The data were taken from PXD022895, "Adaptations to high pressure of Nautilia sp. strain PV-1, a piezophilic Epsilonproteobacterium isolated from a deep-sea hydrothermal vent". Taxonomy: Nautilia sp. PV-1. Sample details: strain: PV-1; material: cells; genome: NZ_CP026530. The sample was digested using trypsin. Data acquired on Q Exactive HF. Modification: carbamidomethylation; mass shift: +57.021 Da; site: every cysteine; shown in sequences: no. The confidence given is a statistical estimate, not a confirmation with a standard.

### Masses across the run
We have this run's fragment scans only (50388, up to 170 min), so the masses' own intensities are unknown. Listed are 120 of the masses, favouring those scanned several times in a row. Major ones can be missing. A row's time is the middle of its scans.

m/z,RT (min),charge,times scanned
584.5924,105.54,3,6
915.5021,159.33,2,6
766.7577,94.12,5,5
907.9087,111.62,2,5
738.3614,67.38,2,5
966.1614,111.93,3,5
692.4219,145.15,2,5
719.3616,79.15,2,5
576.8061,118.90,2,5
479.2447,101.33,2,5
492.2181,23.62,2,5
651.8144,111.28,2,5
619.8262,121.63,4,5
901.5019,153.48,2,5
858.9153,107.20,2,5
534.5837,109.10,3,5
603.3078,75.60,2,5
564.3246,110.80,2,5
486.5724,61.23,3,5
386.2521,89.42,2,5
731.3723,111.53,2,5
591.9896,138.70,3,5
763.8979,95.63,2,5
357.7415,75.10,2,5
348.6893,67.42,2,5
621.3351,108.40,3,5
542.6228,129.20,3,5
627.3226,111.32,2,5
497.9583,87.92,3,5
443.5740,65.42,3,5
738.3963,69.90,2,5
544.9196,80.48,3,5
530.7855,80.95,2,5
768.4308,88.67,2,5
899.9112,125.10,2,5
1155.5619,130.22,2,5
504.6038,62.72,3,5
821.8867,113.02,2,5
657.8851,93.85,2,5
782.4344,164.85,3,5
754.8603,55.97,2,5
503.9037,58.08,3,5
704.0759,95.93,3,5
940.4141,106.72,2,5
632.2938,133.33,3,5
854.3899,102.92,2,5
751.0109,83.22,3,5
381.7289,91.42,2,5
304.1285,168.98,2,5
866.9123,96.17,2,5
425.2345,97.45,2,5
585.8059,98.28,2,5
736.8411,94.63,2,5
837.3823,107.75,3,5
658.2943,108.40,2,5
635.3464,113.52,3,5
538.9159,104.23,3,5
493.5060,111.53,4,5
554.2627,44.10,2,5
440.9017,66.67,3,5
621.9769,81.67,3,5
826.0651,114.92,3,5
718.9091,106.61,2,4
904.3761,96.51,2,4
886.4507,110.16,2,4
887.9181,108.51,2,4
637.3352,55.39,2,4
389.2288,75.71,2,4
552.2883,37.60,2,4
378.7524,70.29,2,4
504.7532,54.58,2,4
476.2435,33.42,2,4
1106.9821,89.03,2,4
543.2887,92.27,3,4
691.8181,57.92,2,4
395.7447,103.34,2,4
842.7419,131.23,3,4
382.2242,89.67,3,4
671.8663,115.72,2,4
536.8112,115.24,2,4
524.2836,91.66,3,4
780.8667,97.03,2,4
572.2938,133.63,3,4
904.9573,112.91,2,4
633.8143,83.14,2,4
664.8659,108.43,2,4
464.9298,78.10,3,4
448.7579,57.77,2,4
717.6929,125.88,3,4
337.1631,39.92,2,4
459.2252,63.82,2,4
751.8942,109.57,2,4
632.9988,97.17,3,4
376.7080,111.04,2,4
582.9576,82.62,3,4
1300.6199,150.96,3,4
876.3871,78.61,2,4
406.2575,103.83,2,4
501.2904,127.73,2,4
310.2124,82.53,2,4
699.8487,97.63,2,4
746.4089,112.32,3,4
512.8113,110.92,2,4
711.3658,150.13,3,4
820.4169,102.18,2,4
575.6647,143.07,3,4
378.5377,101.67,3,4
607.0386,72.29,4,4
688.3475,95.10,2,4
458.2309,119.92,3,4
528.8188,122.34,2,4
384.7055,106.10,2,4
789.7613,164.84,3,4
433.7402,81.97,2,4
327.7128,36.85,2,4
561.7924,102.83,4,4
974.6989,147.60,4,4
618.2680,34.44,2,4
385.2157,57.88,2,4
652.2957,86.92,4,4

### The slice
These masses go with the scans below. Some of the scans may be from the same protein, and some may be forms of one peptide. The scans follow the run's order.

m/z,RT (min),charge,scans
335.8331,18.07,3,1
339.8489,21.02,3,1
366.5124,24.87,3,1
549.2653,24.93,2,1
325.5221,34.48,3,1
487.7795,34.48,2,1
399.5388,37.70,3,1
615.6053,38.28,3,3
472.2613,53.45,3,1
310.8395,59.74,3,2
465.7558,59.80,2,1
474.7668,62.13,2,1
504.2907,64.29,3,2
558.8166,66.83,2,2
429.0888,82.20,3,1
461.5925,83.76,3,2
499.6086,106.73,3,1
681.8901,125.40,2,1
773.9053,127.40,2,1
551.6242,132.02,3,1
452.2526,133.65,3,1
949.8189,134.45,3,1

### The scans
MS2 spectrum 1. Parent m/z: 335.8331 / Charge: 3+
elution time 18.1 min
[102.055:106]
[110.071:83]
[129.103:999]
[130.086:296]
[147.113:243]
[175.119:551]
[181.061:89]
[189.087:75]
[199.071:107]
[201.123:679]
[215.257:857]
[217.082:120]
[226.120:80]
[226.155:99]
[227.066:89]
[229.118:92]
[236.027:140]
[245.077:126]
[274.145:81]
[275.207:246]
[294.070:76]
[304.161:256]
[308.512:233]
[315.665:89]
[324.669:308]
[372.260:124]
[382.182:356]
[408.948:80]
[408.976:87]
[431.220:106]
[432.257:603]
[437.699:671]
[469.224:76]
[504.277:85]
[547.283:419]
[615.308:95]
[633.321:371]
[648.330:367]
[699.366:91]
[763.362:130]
Best hit: IEDTDKER
Certainty: firm
Protein: Glutamate--tRNA ligase (gltX, B9L8W1, Nautilia profundicola)
Identified fragments:
102.055	imm. E
175.119	y1
274.145	y4^2
304.161	y2
315.665	y5-18^2
324.669	y5^2
382.182	y6^2
432.257	y3
437.699	y7-18^2
547.283	y4
648.330	y5
763.362	y6

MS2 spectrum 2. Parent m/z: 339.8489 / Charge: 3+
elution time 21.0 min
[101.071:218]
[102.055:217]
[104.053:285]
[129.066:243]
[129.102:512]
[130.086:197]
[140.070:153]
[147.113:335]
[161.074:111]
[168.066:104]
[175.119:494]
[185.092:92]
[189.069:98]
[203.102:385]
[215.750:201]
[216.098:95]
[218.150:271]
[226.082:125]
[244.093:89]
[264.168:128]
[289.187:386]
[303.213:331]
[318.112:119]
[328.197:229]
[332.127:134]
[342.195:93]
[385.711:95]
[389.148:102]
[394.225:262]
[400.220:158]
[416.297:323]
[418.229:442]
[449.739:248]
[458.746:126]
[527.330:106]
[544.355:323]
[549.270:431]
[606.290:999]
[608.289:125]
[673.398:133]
Best hit: TENEQLKR
Certainty: firm
Protein: Uncharacterized protein (NAMH_1205, B9LAE2, Nautilia profundicola)
Identified fragments:
101.071	imm. Q
102.055	imm. E
175.119	y1
203.102	a2
264.168	y4-17^2
303.213	y2
328.197	y5-18^2
385.711	y6-17^2
394.225	y6^2
416.297	y3
449.739	y7-18^2
458.746	y7^2
527.330	y4-17
544.355	y4
673.398	y5
Apparently also in the isolation window: AGMEAAK (2+, m/z 339.17): b2 129.066, y1 147.113, y2 218.150, y3 289.187, b4 389.148, y4 418.229, y5 549.270, y6 606.290

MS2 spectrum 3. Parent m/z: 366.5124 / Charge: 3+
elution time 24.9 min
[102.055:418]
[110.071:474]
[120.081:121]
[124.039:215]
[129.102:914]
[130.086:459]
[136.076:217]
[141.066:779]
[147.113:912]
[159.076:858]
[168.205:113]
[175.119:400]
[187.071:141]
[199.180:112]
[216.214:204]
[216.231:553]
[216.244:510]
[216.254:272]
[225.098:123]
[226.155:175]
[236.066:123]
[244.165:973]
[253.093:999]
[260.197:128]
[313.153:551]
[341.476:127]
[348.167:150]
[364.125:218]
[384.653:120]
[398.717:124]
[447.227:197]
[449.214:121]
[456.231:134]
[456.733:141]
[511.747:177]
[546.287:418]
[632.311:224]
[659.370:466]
Best hit: GEDHLSNTPK
Certainty: firm
Protein: Glutamate--tRNA ligase (gltX, B9L8W1, Nautilia profundicola)
Identified fragments:
102.055	imm. E
110.071	imm. H
129.102	y1-18
130.086	y1-17
147.113	y1
159.076	a2
187.071	b2
226.155	y2-18
244.165	y2
398.717	y7^2
447.227	y8-18^2
456.231	y8^2
456.733	y8^2 M+1
511.747	y9-18^2
546.287	y5
659.370	y6

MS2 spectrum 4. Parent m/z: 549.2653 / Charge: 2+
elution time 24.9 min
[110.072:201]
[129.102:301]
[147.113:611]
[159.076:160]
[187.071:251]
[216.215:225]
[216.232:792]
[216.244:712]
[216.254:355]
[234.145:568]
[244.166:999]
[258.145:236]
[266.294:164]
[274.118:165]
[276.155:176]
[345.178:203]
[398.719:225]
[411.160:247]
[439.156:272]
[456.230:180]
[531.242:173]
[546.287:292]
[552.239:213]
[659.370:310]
The same neutral mass as scan 3, in a different charge state and at about the same time. Shared peaks include scan 3's b2, y1, y2, y5, y6, y7^2 and y8^2.
Best hit: GEDHLSNTPK
Certainty: firm
Protein: Glutamate--tRNA ligase (gltX, B9L8W1, Nautilia profundicola)
Identified fragments:
110.072	imm. H
129.102	y1-18
147.113	y1
159.076	a2
187.071	b2
244.166	y2
398.719	y7^2
411.160	a4
439.156	b4
456.230	y8^2
546.287	y5
552.239	b5
659.370	y6

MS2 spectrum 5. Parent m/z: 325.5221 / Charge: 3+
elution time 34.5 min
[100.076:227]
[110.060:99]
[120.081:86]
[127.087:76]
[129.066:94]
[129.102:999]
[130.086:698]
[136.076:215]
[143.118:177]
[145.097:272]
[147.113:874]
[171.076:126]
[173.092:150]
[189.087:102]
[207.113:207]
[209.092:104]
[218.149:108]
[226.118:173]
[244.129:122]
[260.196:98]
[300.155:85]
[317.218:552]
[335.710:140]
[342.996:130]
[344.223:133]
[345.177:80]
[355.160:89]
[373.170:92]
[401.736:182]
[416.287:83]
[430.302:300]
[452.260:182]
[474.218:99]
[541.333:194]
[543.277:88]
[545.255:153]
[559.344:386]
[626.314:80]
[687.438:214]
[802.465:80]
Best hit: ATDKEIGIK
Certainty: firm
Protein: Beta sliding clamp (dnaN, B9L736, Nautilia profundicola)
Identified fragments:
129.102	y1-18
130.086	y1-17
145.097	a2
147.113	y1
173.092	b2
244.129	int. DK
260.196	y2
300.155	int. EIG
317.218	y3
335.710	y6-17^2
344.223	y6^2
345.177	int. TDK
355.160	int. DKE-18
373.170	int. DKE
401.736	y7^2
430.302	y4
452.260	y8^2
474.218	int. TDKE
541.333	y5-18
545.255	b5
559.344	y5
687.438	y6
802.465	y7

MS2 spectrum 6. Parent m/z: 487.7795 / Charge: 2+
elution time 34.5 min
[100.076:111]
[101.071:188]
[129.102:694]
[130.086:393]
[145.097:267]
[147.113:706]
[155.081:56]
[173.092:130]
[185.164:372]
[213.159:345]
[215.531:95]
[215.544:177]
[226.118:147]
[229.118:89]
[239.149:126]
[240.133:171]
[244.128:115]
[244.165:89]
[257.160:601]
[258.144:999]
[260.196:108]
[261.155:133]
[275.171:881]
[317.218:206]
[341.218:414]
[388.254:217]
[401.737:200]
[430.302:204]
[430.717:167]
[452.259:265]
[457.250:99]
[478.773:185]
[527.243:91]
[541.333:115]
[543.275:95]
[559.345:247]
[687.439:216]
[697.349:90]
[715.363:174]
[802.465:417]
The same neutral mass as scan 5, at another charge and at about the same time. The peaks in common include scan 5's y2, y3, y4, y5, y6, y7, y7^2 and y8^2.
Best hit: ATDKEIGIK
Certainty: firm
Protein: Beta sliding clamp (dnaN, B9L736, Nautilia profundicola)
Identified fragments:
129.102	y1-18
130.086	y1-17
145.097	a2
147.113	y1
155.081	b2-18
173.092	b2
260.196	y2
317.218	y3
401.737	y7^2
430.302	y4
452.259	y8^2
478.773	p-18^2
527.243	b5-18
541.333	y5-18
559.345	y5
687.439	y6
697.349	b7-18
715.363	b7
802.465	y7

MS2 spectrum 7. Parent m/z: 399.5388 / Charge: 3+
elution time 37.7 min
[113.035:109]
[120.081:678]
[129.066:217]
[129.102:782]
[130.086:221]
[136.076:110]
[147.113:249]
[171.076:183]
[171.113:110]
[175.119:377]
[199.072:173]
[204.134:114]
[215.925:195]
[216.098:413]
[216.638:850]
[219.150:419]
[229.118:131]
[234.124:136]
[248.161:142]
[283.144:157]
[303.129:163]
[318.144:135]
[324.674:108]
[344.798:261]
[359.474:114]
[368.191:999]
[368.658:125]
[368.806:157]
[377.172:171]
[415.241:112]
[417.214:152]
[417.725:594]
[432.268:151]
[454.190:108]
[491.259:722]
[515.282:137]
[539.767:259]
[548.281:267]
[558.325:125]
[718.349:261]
Best hit: TNFVSTDTRR
Certainty: firm
Protein: Beta sliding clamp (dnaN, B9L736, Nautilia profundicola)
Identified fragments:
120.081	imm. F
175.119	y1
199.072	b2-17
216.098	b2
216.638	y3^2
324.674	y5^2
368.191	y6^2
415.241	y3-17
417.725	y7^2
432.268	y3
491.259	y8^2
539.767	y9-17^2
548.281	y9^2
718.349	y6-17

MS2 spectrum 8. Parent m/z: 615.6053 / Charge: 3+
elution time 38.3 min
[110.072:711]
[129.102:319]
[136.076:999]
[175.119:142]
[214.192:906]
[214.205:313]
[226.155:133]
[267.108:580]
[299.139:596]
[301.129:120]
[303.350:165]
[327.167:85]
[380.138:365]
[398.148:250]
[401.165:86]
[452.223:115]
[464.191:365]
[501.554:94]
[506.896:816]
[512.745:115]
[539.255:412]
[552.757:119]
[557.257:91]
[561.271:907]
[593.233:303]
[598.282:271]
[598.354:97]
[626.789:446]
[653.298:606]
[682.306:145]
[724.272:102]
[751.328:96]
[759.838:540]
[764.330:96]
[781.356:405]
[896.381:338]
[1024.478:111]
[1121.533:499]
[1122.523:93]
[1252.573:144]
Best hit: not identified

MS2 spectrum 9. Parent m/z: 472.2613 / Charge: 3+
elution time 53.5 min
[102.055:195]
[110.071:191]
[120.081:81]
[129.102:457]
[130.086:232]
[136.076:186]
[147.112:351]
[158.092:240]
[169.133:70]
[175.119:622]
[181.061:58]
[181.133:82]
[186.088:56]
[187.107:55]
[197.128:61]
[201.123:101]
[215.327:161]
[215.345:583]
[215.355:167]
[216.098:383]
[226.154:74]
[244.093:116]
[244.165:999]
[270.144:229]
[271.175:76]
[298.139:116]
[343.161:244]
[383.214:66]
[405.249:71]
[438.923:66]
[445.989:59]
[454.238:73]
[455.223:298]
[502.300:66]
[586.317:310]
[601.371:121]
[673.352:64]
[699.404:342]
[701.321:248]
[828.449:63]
Best hit: KIYPVIDNNNPK
Certainty: firm
Protein: Beta sliding clamp (dnaN, B9L736, Nautilia profundicola)
Identified fragments:
129.102	y1-18
130.086	y1-17
136.076	imm. Y
147.112	y1
226.154	y2-18
244.165	y2
343.161	int. IDN
405.249	b3
454.238	y4-18
455.223	y4-17
502.300	b4
601.371	b5
701.321	y6

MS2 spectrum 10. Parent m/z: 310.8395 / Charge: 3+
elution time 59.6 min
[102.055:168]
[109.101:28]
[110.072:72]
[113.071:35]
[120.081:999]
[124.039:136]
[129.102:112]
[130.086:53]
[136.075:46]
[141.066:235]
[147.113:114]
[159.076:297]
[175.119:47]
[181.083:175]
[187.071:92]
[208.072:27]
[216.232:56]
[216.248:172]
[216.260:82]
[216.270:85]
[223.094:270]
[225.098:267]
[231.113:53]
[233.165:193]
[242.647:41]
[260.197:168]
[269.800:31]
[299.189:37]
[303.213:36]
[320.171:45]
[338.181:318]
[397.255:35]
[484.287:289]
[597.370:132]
Best hit: GEFLSHLK
Certainty: firm
Protein: Beta sliding clamp (dnaN, B9L736, Nautilia profundicola)
Identified fragments:
102.055	imm. E
110.072	imm. H
120.081	imm. F
129.102	y1-18
130.086	y1-17
147.113	y1
159.076	a2
187.071	b2
225.098	int. SH
242.647	y4^2
260.197	y2
299.189	y5^2
320.171	int. LSH-18
338.181	int. LSH
397.255	y3
484.287	y4
597.370	y5

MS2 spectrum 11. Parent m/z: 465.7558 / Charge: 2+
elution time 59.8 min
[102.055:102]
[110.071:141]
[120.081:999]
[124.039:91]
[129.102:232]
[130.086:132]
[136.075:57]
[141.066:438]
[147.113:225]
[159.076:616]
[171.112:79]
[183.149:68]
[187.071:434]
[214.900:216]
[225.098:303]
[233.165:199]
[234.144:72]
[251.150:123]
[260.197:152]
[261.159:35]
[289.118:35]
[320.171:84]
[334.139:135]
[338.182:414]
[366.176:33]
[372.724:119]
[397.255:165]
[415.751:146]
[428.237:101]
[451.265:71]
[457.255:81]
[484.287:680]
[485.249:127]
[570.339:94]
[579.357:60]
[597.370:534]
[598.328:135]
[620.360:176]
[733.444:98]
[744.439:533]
The same neutral mass as scan 10, in a different charge state and at about the same time. Recurring here: that scan's b2, y1, y2, y3, y4 and y5.
Best hit: GEFLSHLK
Certainty: firm
Protein: Beta sliding clamp (dnaN, B9L736, Nautilia profundicola)
Identified fragments:
102.055	imm. E
110.071	imm. H
120.081	imm. F
129.102	y1-18
130.086	y1-17
147.113	y1
159.076	a2
187.071	b2
225.098	int. SH
233.165	int. FL-28
251.150	int. HL
260.197	y2
261.159	int. FL
320.171	int. LSH-18
334.139	b3
338.182	int. LSH
372.724	y6^2
397.255	y3
428.237	y7-18^2
451.265	int. LSHL
484.287	y4
485.249	int. FLSH
579.357	y5-18
597.370	y5
744.439	y6

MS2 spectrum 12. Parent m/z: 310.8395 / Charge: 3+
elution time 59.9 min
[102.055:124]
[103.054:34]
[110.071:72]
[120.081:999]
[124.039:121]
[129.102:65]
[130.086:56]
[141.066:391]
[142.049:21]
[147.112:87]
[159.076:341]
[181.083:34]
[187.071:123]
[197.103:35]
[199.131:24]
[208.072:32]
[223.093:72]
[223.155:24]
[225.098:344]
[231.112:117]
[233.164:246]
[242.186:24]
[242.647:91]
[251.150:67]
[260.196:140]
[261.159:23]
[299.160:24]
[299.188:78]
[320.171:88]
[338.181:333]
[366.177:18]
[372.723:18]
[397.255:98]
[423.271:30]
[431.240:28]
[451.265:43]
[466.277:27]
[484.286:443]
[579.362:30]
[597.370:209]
Same precursor as scan 10 and at about the same time. Shared peaks include scan 10's b2, y1, y2, y3, y4, y4^2, y5 and y5^2.
Best hit: GEFLSHLK
Certainty: firm
Protein: Beta sliding clamp (dnaN, B9L736, Nautilia profundicola)
Identified fragments:
102.055	imm. E
110.071	imm. H
120.081	imm. F
129.102	y1-18
130.086	y1-17
147.112	y1
159.076	a2
187.071	b2
197.103	int. SH-28
199.131	y3^2
223.155	int. HL-28
225.098	int. SH
233.164	int. FL-28
242.186	y2-18
242.647	y4^2
251.150	int. HL
260.196	y2
261.159	int. FL
299.188	y5^2
320.171	int. LSH-18
338.181	int. LSH
372.723	y6^2
397.255	y3
451.265	int. LSHL
466.277	y4-18
484.286	y4
579.362	y5-18
597.370	y5

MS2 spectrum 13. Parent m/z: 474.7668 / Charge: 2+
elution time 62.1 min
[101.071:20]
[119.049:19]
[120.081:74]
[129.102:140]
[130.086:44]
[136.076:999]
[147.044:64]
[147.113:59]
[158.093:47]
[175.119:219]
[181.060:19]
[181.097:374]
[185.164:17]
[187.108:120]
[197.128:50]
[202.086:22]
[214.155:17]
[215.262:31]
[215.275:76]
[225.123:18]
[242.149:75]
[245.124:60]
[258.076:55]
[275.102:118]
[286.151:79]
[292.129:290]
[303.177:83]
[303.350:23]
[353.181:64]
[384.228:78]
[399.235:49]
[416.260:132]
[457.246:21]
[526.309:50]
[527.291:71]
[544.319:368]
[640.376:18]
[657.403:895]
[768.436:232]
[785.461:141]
Best hit: YQIQLQR
Certainty: firm
Protein: Uncharacterized protein (NAMH_1205, B9LAE2, Nautilia profundicola)
Identified fragments:
101.071	imm. Q
136.076	imm. Y
158.093	y1-17
175.119	y1
214.155	int. QI-28
242.149	int. QI
275.102	b2-17
286.151	y2-17
292.129	b2
303.177	y2
399.235	y3-17
416.260	y3
526.309	y4-18
527.291	y4-17
544.319	y4
640.376	y5-17
657.403	y5
768.436	y6-17
785.461	y6

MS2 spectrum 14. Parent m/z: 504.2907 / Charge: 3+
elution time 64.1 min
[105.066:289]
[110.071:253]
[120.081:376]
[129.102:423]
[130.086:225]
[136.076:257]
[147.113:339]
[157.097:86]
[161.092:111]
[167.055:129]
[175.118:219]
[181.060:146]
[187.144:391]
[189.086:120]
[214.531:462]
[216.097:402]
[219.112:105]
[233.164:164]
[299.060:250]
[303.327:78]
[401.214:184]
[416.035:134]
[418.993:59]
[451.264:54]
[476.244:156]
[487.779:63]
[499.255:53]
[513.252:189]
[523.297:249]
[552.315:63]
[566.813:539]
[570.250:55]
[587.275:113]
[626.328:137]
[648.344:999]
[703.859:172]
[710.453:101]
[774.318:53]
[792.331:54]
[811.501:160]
Best hit: KDNTQITSHILIK
Certainty: firm
Protein: Beta sliding clamp (dnaN, B9L736, Nautilia profundicola)
Identified fragments:
110.071	imm. H
129.102	y1-18
130.086	y1-17
147.113	y1
187.144	y3^2
451.264	int. SHIL
513.252	b9^2
570.250	b5-17
587.275	b5
710.453	y6
811.501	y7

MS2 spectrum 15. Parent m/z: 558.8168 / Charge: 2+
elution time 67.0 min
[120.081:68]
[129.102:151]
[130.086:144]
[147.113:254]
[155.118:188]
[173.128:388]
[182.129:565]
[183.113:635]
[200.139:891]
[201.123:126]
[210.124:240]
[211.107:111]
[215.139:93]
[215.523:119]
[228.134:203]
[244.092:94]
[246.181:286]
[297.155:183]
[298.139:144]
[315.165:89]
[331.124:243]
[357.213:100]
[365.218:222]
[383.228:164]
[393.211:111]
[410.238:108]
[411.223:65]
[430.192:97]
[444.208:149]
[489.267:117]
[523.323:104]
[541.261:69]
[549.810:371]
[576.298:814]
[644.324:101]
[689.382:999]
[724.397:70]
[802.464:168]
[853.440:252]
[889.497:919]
Best hit: QVSIISNEVK
Certainty: firm
Protein: Beta sliding clamp (dnaN, B9L736, Nautilia profundicola)
Identified fragments:
129.102	y1-18
130.086	y1-17
147.113	y1
173.128	int. SI-28
183.113	int. SI-18
200.139	a2
201.123	int. SI
210.124	b2-18
211.107	b2-17
228.134	b2
244.092	int. NE
246.181	y2
297.155	b3-18
298.139	b3-17
315.165	b3
331.124	int. SNE
357.213	y3-18
410.238	b4-18
411.223	b4-17
430.192	int. SNEV
444.208	int. ISNE
489.267	y4
523.323	b5-18
549.810	p-18^2
576.298	y5
689.382	y6
724.397	b7-18
802.464	y7
853.440	b8-18
889.497	y8

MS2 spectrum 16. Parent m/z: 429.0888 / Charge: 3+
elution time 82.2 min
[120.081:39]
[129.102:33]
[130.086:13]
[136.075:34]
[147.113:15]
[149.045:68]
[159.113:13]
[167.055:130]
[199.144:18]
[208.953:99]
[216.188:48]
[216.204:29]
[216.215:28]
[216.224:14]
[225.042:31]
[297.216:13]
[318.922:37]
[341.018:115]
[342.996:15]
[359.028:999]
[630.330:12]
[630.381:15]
Best hit: unidentified

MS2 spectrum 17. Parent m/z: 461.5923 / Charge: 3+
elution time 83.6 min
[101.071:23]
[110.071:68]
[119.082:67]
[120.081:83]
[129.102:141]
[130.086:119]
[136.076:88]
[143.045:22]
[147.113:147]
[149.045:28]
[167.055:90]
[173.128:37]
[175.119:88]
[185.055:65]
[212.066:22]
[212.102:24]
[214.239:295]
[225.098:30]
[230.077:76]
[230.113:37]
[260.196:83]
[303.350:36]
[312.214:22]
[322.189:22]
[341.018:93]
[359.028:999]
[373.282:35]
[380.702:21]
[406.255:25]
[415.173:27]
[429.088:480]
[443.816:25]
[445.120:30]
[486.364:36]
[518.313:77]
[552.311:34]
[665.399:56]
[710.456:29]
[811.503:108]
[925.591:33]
Compared with scan 14, this peptide measures about 128.10 Da lighter. Shared peaks include that scan's y1, y6 and y7.
Best hit: DNTQITSHILIK
Certainty: firm
Protein: Beta sliding clamp (dnaN, B9L736, Nautilia profundicola)
Identified fragments:
101.071	imm. Q
110.071	imm. H
129.102	y1-18
130.086	y1-17
147.113	y1
212.066	b2-18
230.077	b2
260.196	y2
312.214	y5^2
373.282	y3
406.255	y7^2
486.364	y4
518.313	y9-17^2
710.456	y6
811.503	y7

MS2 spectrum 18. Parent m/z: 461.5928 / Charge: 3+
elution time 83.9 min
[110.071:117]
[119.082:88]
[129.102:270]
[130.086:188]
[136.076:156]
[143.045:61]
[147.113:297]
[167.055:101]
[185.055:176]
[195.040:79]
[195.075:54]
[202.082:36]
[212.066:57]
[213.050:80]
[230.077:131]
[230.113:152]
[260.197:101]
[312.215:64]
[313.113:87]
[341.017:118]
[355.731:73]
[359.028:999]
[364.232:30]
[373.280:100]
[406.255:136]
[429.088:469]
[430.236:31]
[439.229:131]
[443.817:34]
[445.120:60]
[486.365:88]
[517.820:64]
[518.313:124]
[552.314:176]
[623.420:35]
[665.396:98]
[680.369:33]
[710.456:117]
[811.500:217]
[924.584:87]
The same precursor as scan 17 and at about the same time. Shared peaks include scan 17's y1, y2, y3, y4, y5^2, y6, y7 and y7^2.
Best hit: DNTQITSHILIK
Certainty: firm
Protein: Beta sliding clamp (dnaN, B9L736, Nautilia profundicola)
Identified fragments:
110.071	imm. H
129.102	y1-18
130.086	y1-17
147.113	y1
202.082	a2
212.066	b2-18
213.050	b2-17
230.077	b2
260.197	y2
312.215	y5^2
313.113	b3-18
355.731	y6^2
364.232	int. HIL
373.280	y3
406.255	y7^2
439.229	int. ITSH
486.365	y4
517.820	y9-18^2
518.313	y9-17^2
623.420	y5
710.456	y6
811.500	y7
924.584	y8

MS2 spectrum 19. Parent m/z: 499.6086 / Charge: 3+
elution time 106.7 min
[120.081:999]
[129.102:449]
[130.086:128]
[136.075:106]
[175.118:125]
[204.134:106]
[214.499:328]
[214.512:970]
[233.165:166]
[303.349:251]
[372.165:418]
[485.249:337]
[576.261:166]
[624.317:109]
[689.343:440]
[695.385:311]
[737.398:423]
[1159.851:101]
Best hit: YAHLPIILNEEGK
Certainty: firm
Protein: Glutamate--tRNA ligase (gltX, B9L8W1, Nautilia profundicola)
Identified fragments:
129.102	y1-18
130.086	y1-17
136.075	imm. Y
204.134	y2
372.165	b3
485.249	b4
576.261	y5
689.343	y6
695.385	b6

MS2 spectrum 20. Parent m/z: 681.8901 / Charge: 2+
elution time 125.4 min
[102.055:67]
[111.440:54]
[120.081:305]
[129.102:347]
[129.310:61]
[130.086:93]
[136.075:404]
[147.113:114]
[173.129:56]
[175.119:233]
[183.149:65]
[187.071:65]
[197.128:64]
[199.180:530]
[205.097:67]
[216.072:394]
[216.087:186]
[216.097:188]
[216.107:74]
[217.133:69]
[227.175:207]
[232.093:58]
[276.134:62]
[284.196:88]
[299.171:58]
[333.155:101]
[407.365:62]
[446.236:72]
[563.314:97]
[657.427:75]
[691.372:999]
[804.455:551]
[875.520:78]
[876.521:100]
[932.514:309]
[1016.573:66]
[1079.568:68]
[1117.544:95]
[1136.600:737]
Best hit: LIGFQIGASTISR
Certainty: firm
Protein: Glycosyl transferase, family 9 (NAMH_1718, B9L6W0, Nautilia profundicola)
Identified fragments:
120.081	imm. F
175.119	y1
199.180	a2
205.097	int. GF
216.097	int. GAS
227.175	b2
276.134	int. FQ
284.196	b3
299.171	int. QIG
333.155	int. GFQ
446.236	int. IGFQ
563.314	y5
691.372	y7
804.455	y8
932.514	y9
1136.600	y11

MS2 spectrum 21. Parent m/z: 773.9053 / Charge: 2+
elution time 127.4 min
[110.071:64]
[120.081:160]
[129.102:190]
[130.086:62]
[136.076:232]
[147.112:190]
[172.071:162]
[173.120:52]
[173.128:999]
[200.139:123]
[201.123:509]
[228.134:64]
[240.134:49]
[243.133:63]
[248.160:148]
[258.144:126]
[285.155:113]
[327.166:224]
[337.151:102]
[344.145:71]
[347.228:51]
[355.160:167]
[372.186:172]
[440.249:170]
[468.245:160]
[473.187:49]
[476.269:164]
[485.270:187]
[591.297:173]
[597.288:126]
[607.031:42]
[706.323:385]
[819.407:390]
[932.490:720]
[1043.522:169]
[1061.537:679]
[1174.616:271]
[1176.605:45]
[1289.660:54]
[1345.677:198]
Best hit: SLGNLELLDDEVTK with an M+1 precursor
Certainty: firm
Protein: Uncharacterized protein (NAMH_1205, B9LAE2, Nautilia profundicola)
Identified fragments:
129.102	y1-18
130.086	y1-17
147.112	y1
172.071	int. GN
173.128	a2
200.139	int. NL-28
201.123	b2
228.134	int. NL
240.134	b3-18
243.133	int. LE
248.160	y2
258.144	b3
285.155	int. LGN
344.145	int. LDD
347.228	y3
355.160	b4-17
372.186	b4
468.245	b5-17
473.187	int. LDDE
476.269	y4
485.270	b5
591.297	y5
597.288	b6-17
706.323	y6
819.407	y7
932.490	y8
1043.522	y9-18
1061.537	y9
1174.616	y10
1345.677	y12

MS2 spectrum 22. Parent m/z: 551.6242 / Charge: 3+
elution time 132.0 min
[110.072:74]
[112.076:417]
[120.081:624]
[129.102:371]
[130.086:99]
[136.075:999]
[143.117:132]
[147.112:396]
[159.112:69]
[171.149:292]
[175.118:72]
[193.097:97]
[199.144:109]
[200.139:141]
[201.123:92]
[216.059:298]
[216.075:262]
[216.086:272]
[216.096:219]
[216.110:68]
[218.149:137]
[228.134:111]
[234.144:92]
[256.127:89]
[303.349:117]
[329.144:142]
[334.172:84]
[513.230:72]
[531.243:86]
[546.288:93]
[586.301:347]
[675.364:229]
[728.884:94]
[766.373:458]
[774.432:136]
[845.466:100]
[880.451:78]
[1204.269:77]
Best hit: no peptide assigned

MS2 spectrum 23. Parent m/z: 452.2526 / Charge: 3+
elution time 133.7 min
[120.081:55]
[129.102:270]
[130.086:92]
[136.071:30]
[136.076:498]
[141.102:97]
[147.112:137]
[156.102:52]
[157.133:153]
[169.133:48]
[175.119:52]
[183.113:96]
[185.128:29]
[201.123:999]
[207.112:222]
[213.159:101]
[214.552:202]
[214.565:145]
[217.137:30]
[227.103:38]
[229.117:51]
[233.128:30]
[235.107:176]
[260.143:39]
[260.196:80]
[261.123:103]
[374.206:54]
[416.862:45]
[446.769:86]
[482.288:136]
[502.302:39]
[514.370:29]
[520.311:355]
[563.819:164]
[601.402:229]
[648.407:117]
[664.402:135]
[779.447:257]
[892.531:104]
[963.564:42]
Best hit: DLYAIMKPYLK
Certainty: firm
Protein: Glutamate--tRNA ligase (gltX, B9L8W1, Nautilia profundicola)
Identified fragments:
129.102	y1-18
130.086	y1-17
136.076	imm. Y
147.112	y1
157.133	int. AI-28
185.128	int. AI
201.123	a2
207.112	int. YA-28
229.117	b2
233.128	int. PY-28
235.107	int. YA
260.143	int. MK
260.196	y2
261.123	int. PY
374.206	int. PYL
446.769	y7^2
482.288	y8^2
502.302	y4-18
520.311	y4
563.819	y9^2
648.407	y5
779.447	y6
892.531	y7
963.564	y8

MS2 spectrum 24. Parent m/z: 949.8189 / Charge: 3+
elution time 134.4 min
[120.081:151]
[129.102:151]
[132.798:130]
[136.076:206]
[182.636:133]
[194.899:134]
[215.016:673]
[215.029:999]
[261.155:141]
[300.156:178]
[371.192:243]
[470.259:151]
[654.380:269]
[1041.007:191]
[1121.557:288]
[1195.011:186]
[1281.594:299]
Best hit: VAEAVLANPGTM[+15.9949]GILICGSGIGM[+15.9949]SLAANK
Certainty: good
Protein: Ribose 5-phosphate isomerase B (rpiB, B9LAE3, Nautilia profundicola)
Identified fragments:
129.102	y1-18
261.155	y2
300.156	b3
371.192	b4
470.259	b5
654.380	b7
1121.557	y12
1281.594	y13

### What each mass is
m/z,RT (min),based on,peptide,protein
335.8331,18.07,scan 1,IEDTDKER,gltX
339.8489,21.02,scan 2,TENEQLKR,Uncharacterized protein (B9LAE2)
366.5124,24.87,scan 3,GEDHLSNTPK,gltX
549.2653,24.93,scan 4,GEDHLSNTPK,gltX
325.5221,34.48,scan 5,ATDKEIGIK,dnaN
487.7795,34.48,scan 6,ATDKEIGIK,dnaN
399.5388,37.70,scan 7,TNFVSTDTRR,dnaN
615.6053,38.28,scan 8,unknown,-
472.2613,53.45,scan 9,KIYPVIDNNNPK,dnaN
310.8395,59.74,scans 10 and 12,GEFLSHLK,dnaN
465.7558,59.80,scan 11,GEFLSHLK,dnaN
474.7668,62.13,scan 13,YQIQLQR,Uncharacterized protein (B9LAE2)
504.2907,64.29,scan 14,KDNTQITSHILIK,dnaN
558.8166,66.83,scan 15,QVSIISNEVK,dnaN
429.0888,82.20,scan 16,unknown,-
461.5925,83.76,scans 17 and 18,DNTQITSHILIK,dnaN
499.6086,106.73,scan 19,YAHLPIILNEEGK,gltX
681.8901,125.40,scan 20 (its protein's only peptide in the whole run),LIGFQIGASTISR,"Glycosyl transferase, family 9 (B9L6W0) (rests on one peptide)"
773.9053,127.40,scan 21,SLGNLELLDDEVTK with an M+1 precursor,Uncharacterized protein (B9LAE2)
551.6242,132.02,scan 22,unknown,-
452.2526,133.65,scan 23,DLYAIMKPYLK,gltX
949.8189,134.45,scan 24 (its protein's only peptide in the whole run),VAEAVLANPGTM[+15.9949]GILICGSGIGM[+15.9949]SLAANK,rpiB (rests on one peptide)

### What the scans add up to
- Scans 1, 3, 4, 19 and 23: 4 peptides of Glutamate--tRNA ligase (gltX, B9L8W1, Nautilia profundicola). These scans cover residues 38-45, 200-209, 225-237 and 417-427 of its 434 residues.
- Scans 2, 13 and 21: 3 peptides of Uncharacterized protein (NAMH_1205, B9LAE2, Nautilia profundicola). These scans cover residues 53-73 and 90-97 of its 110 residues.
- Scans 5, 6, 7, 9, 10, 11, 12, 14, 15, 17 and 18: 7 peptides of Beta sliding clamp (dnaN, B9L736, Nautilia profundicola). These scans cover residues 24-36, 45-53, 138-149, 163-172 and 252-269 of its 350 residues.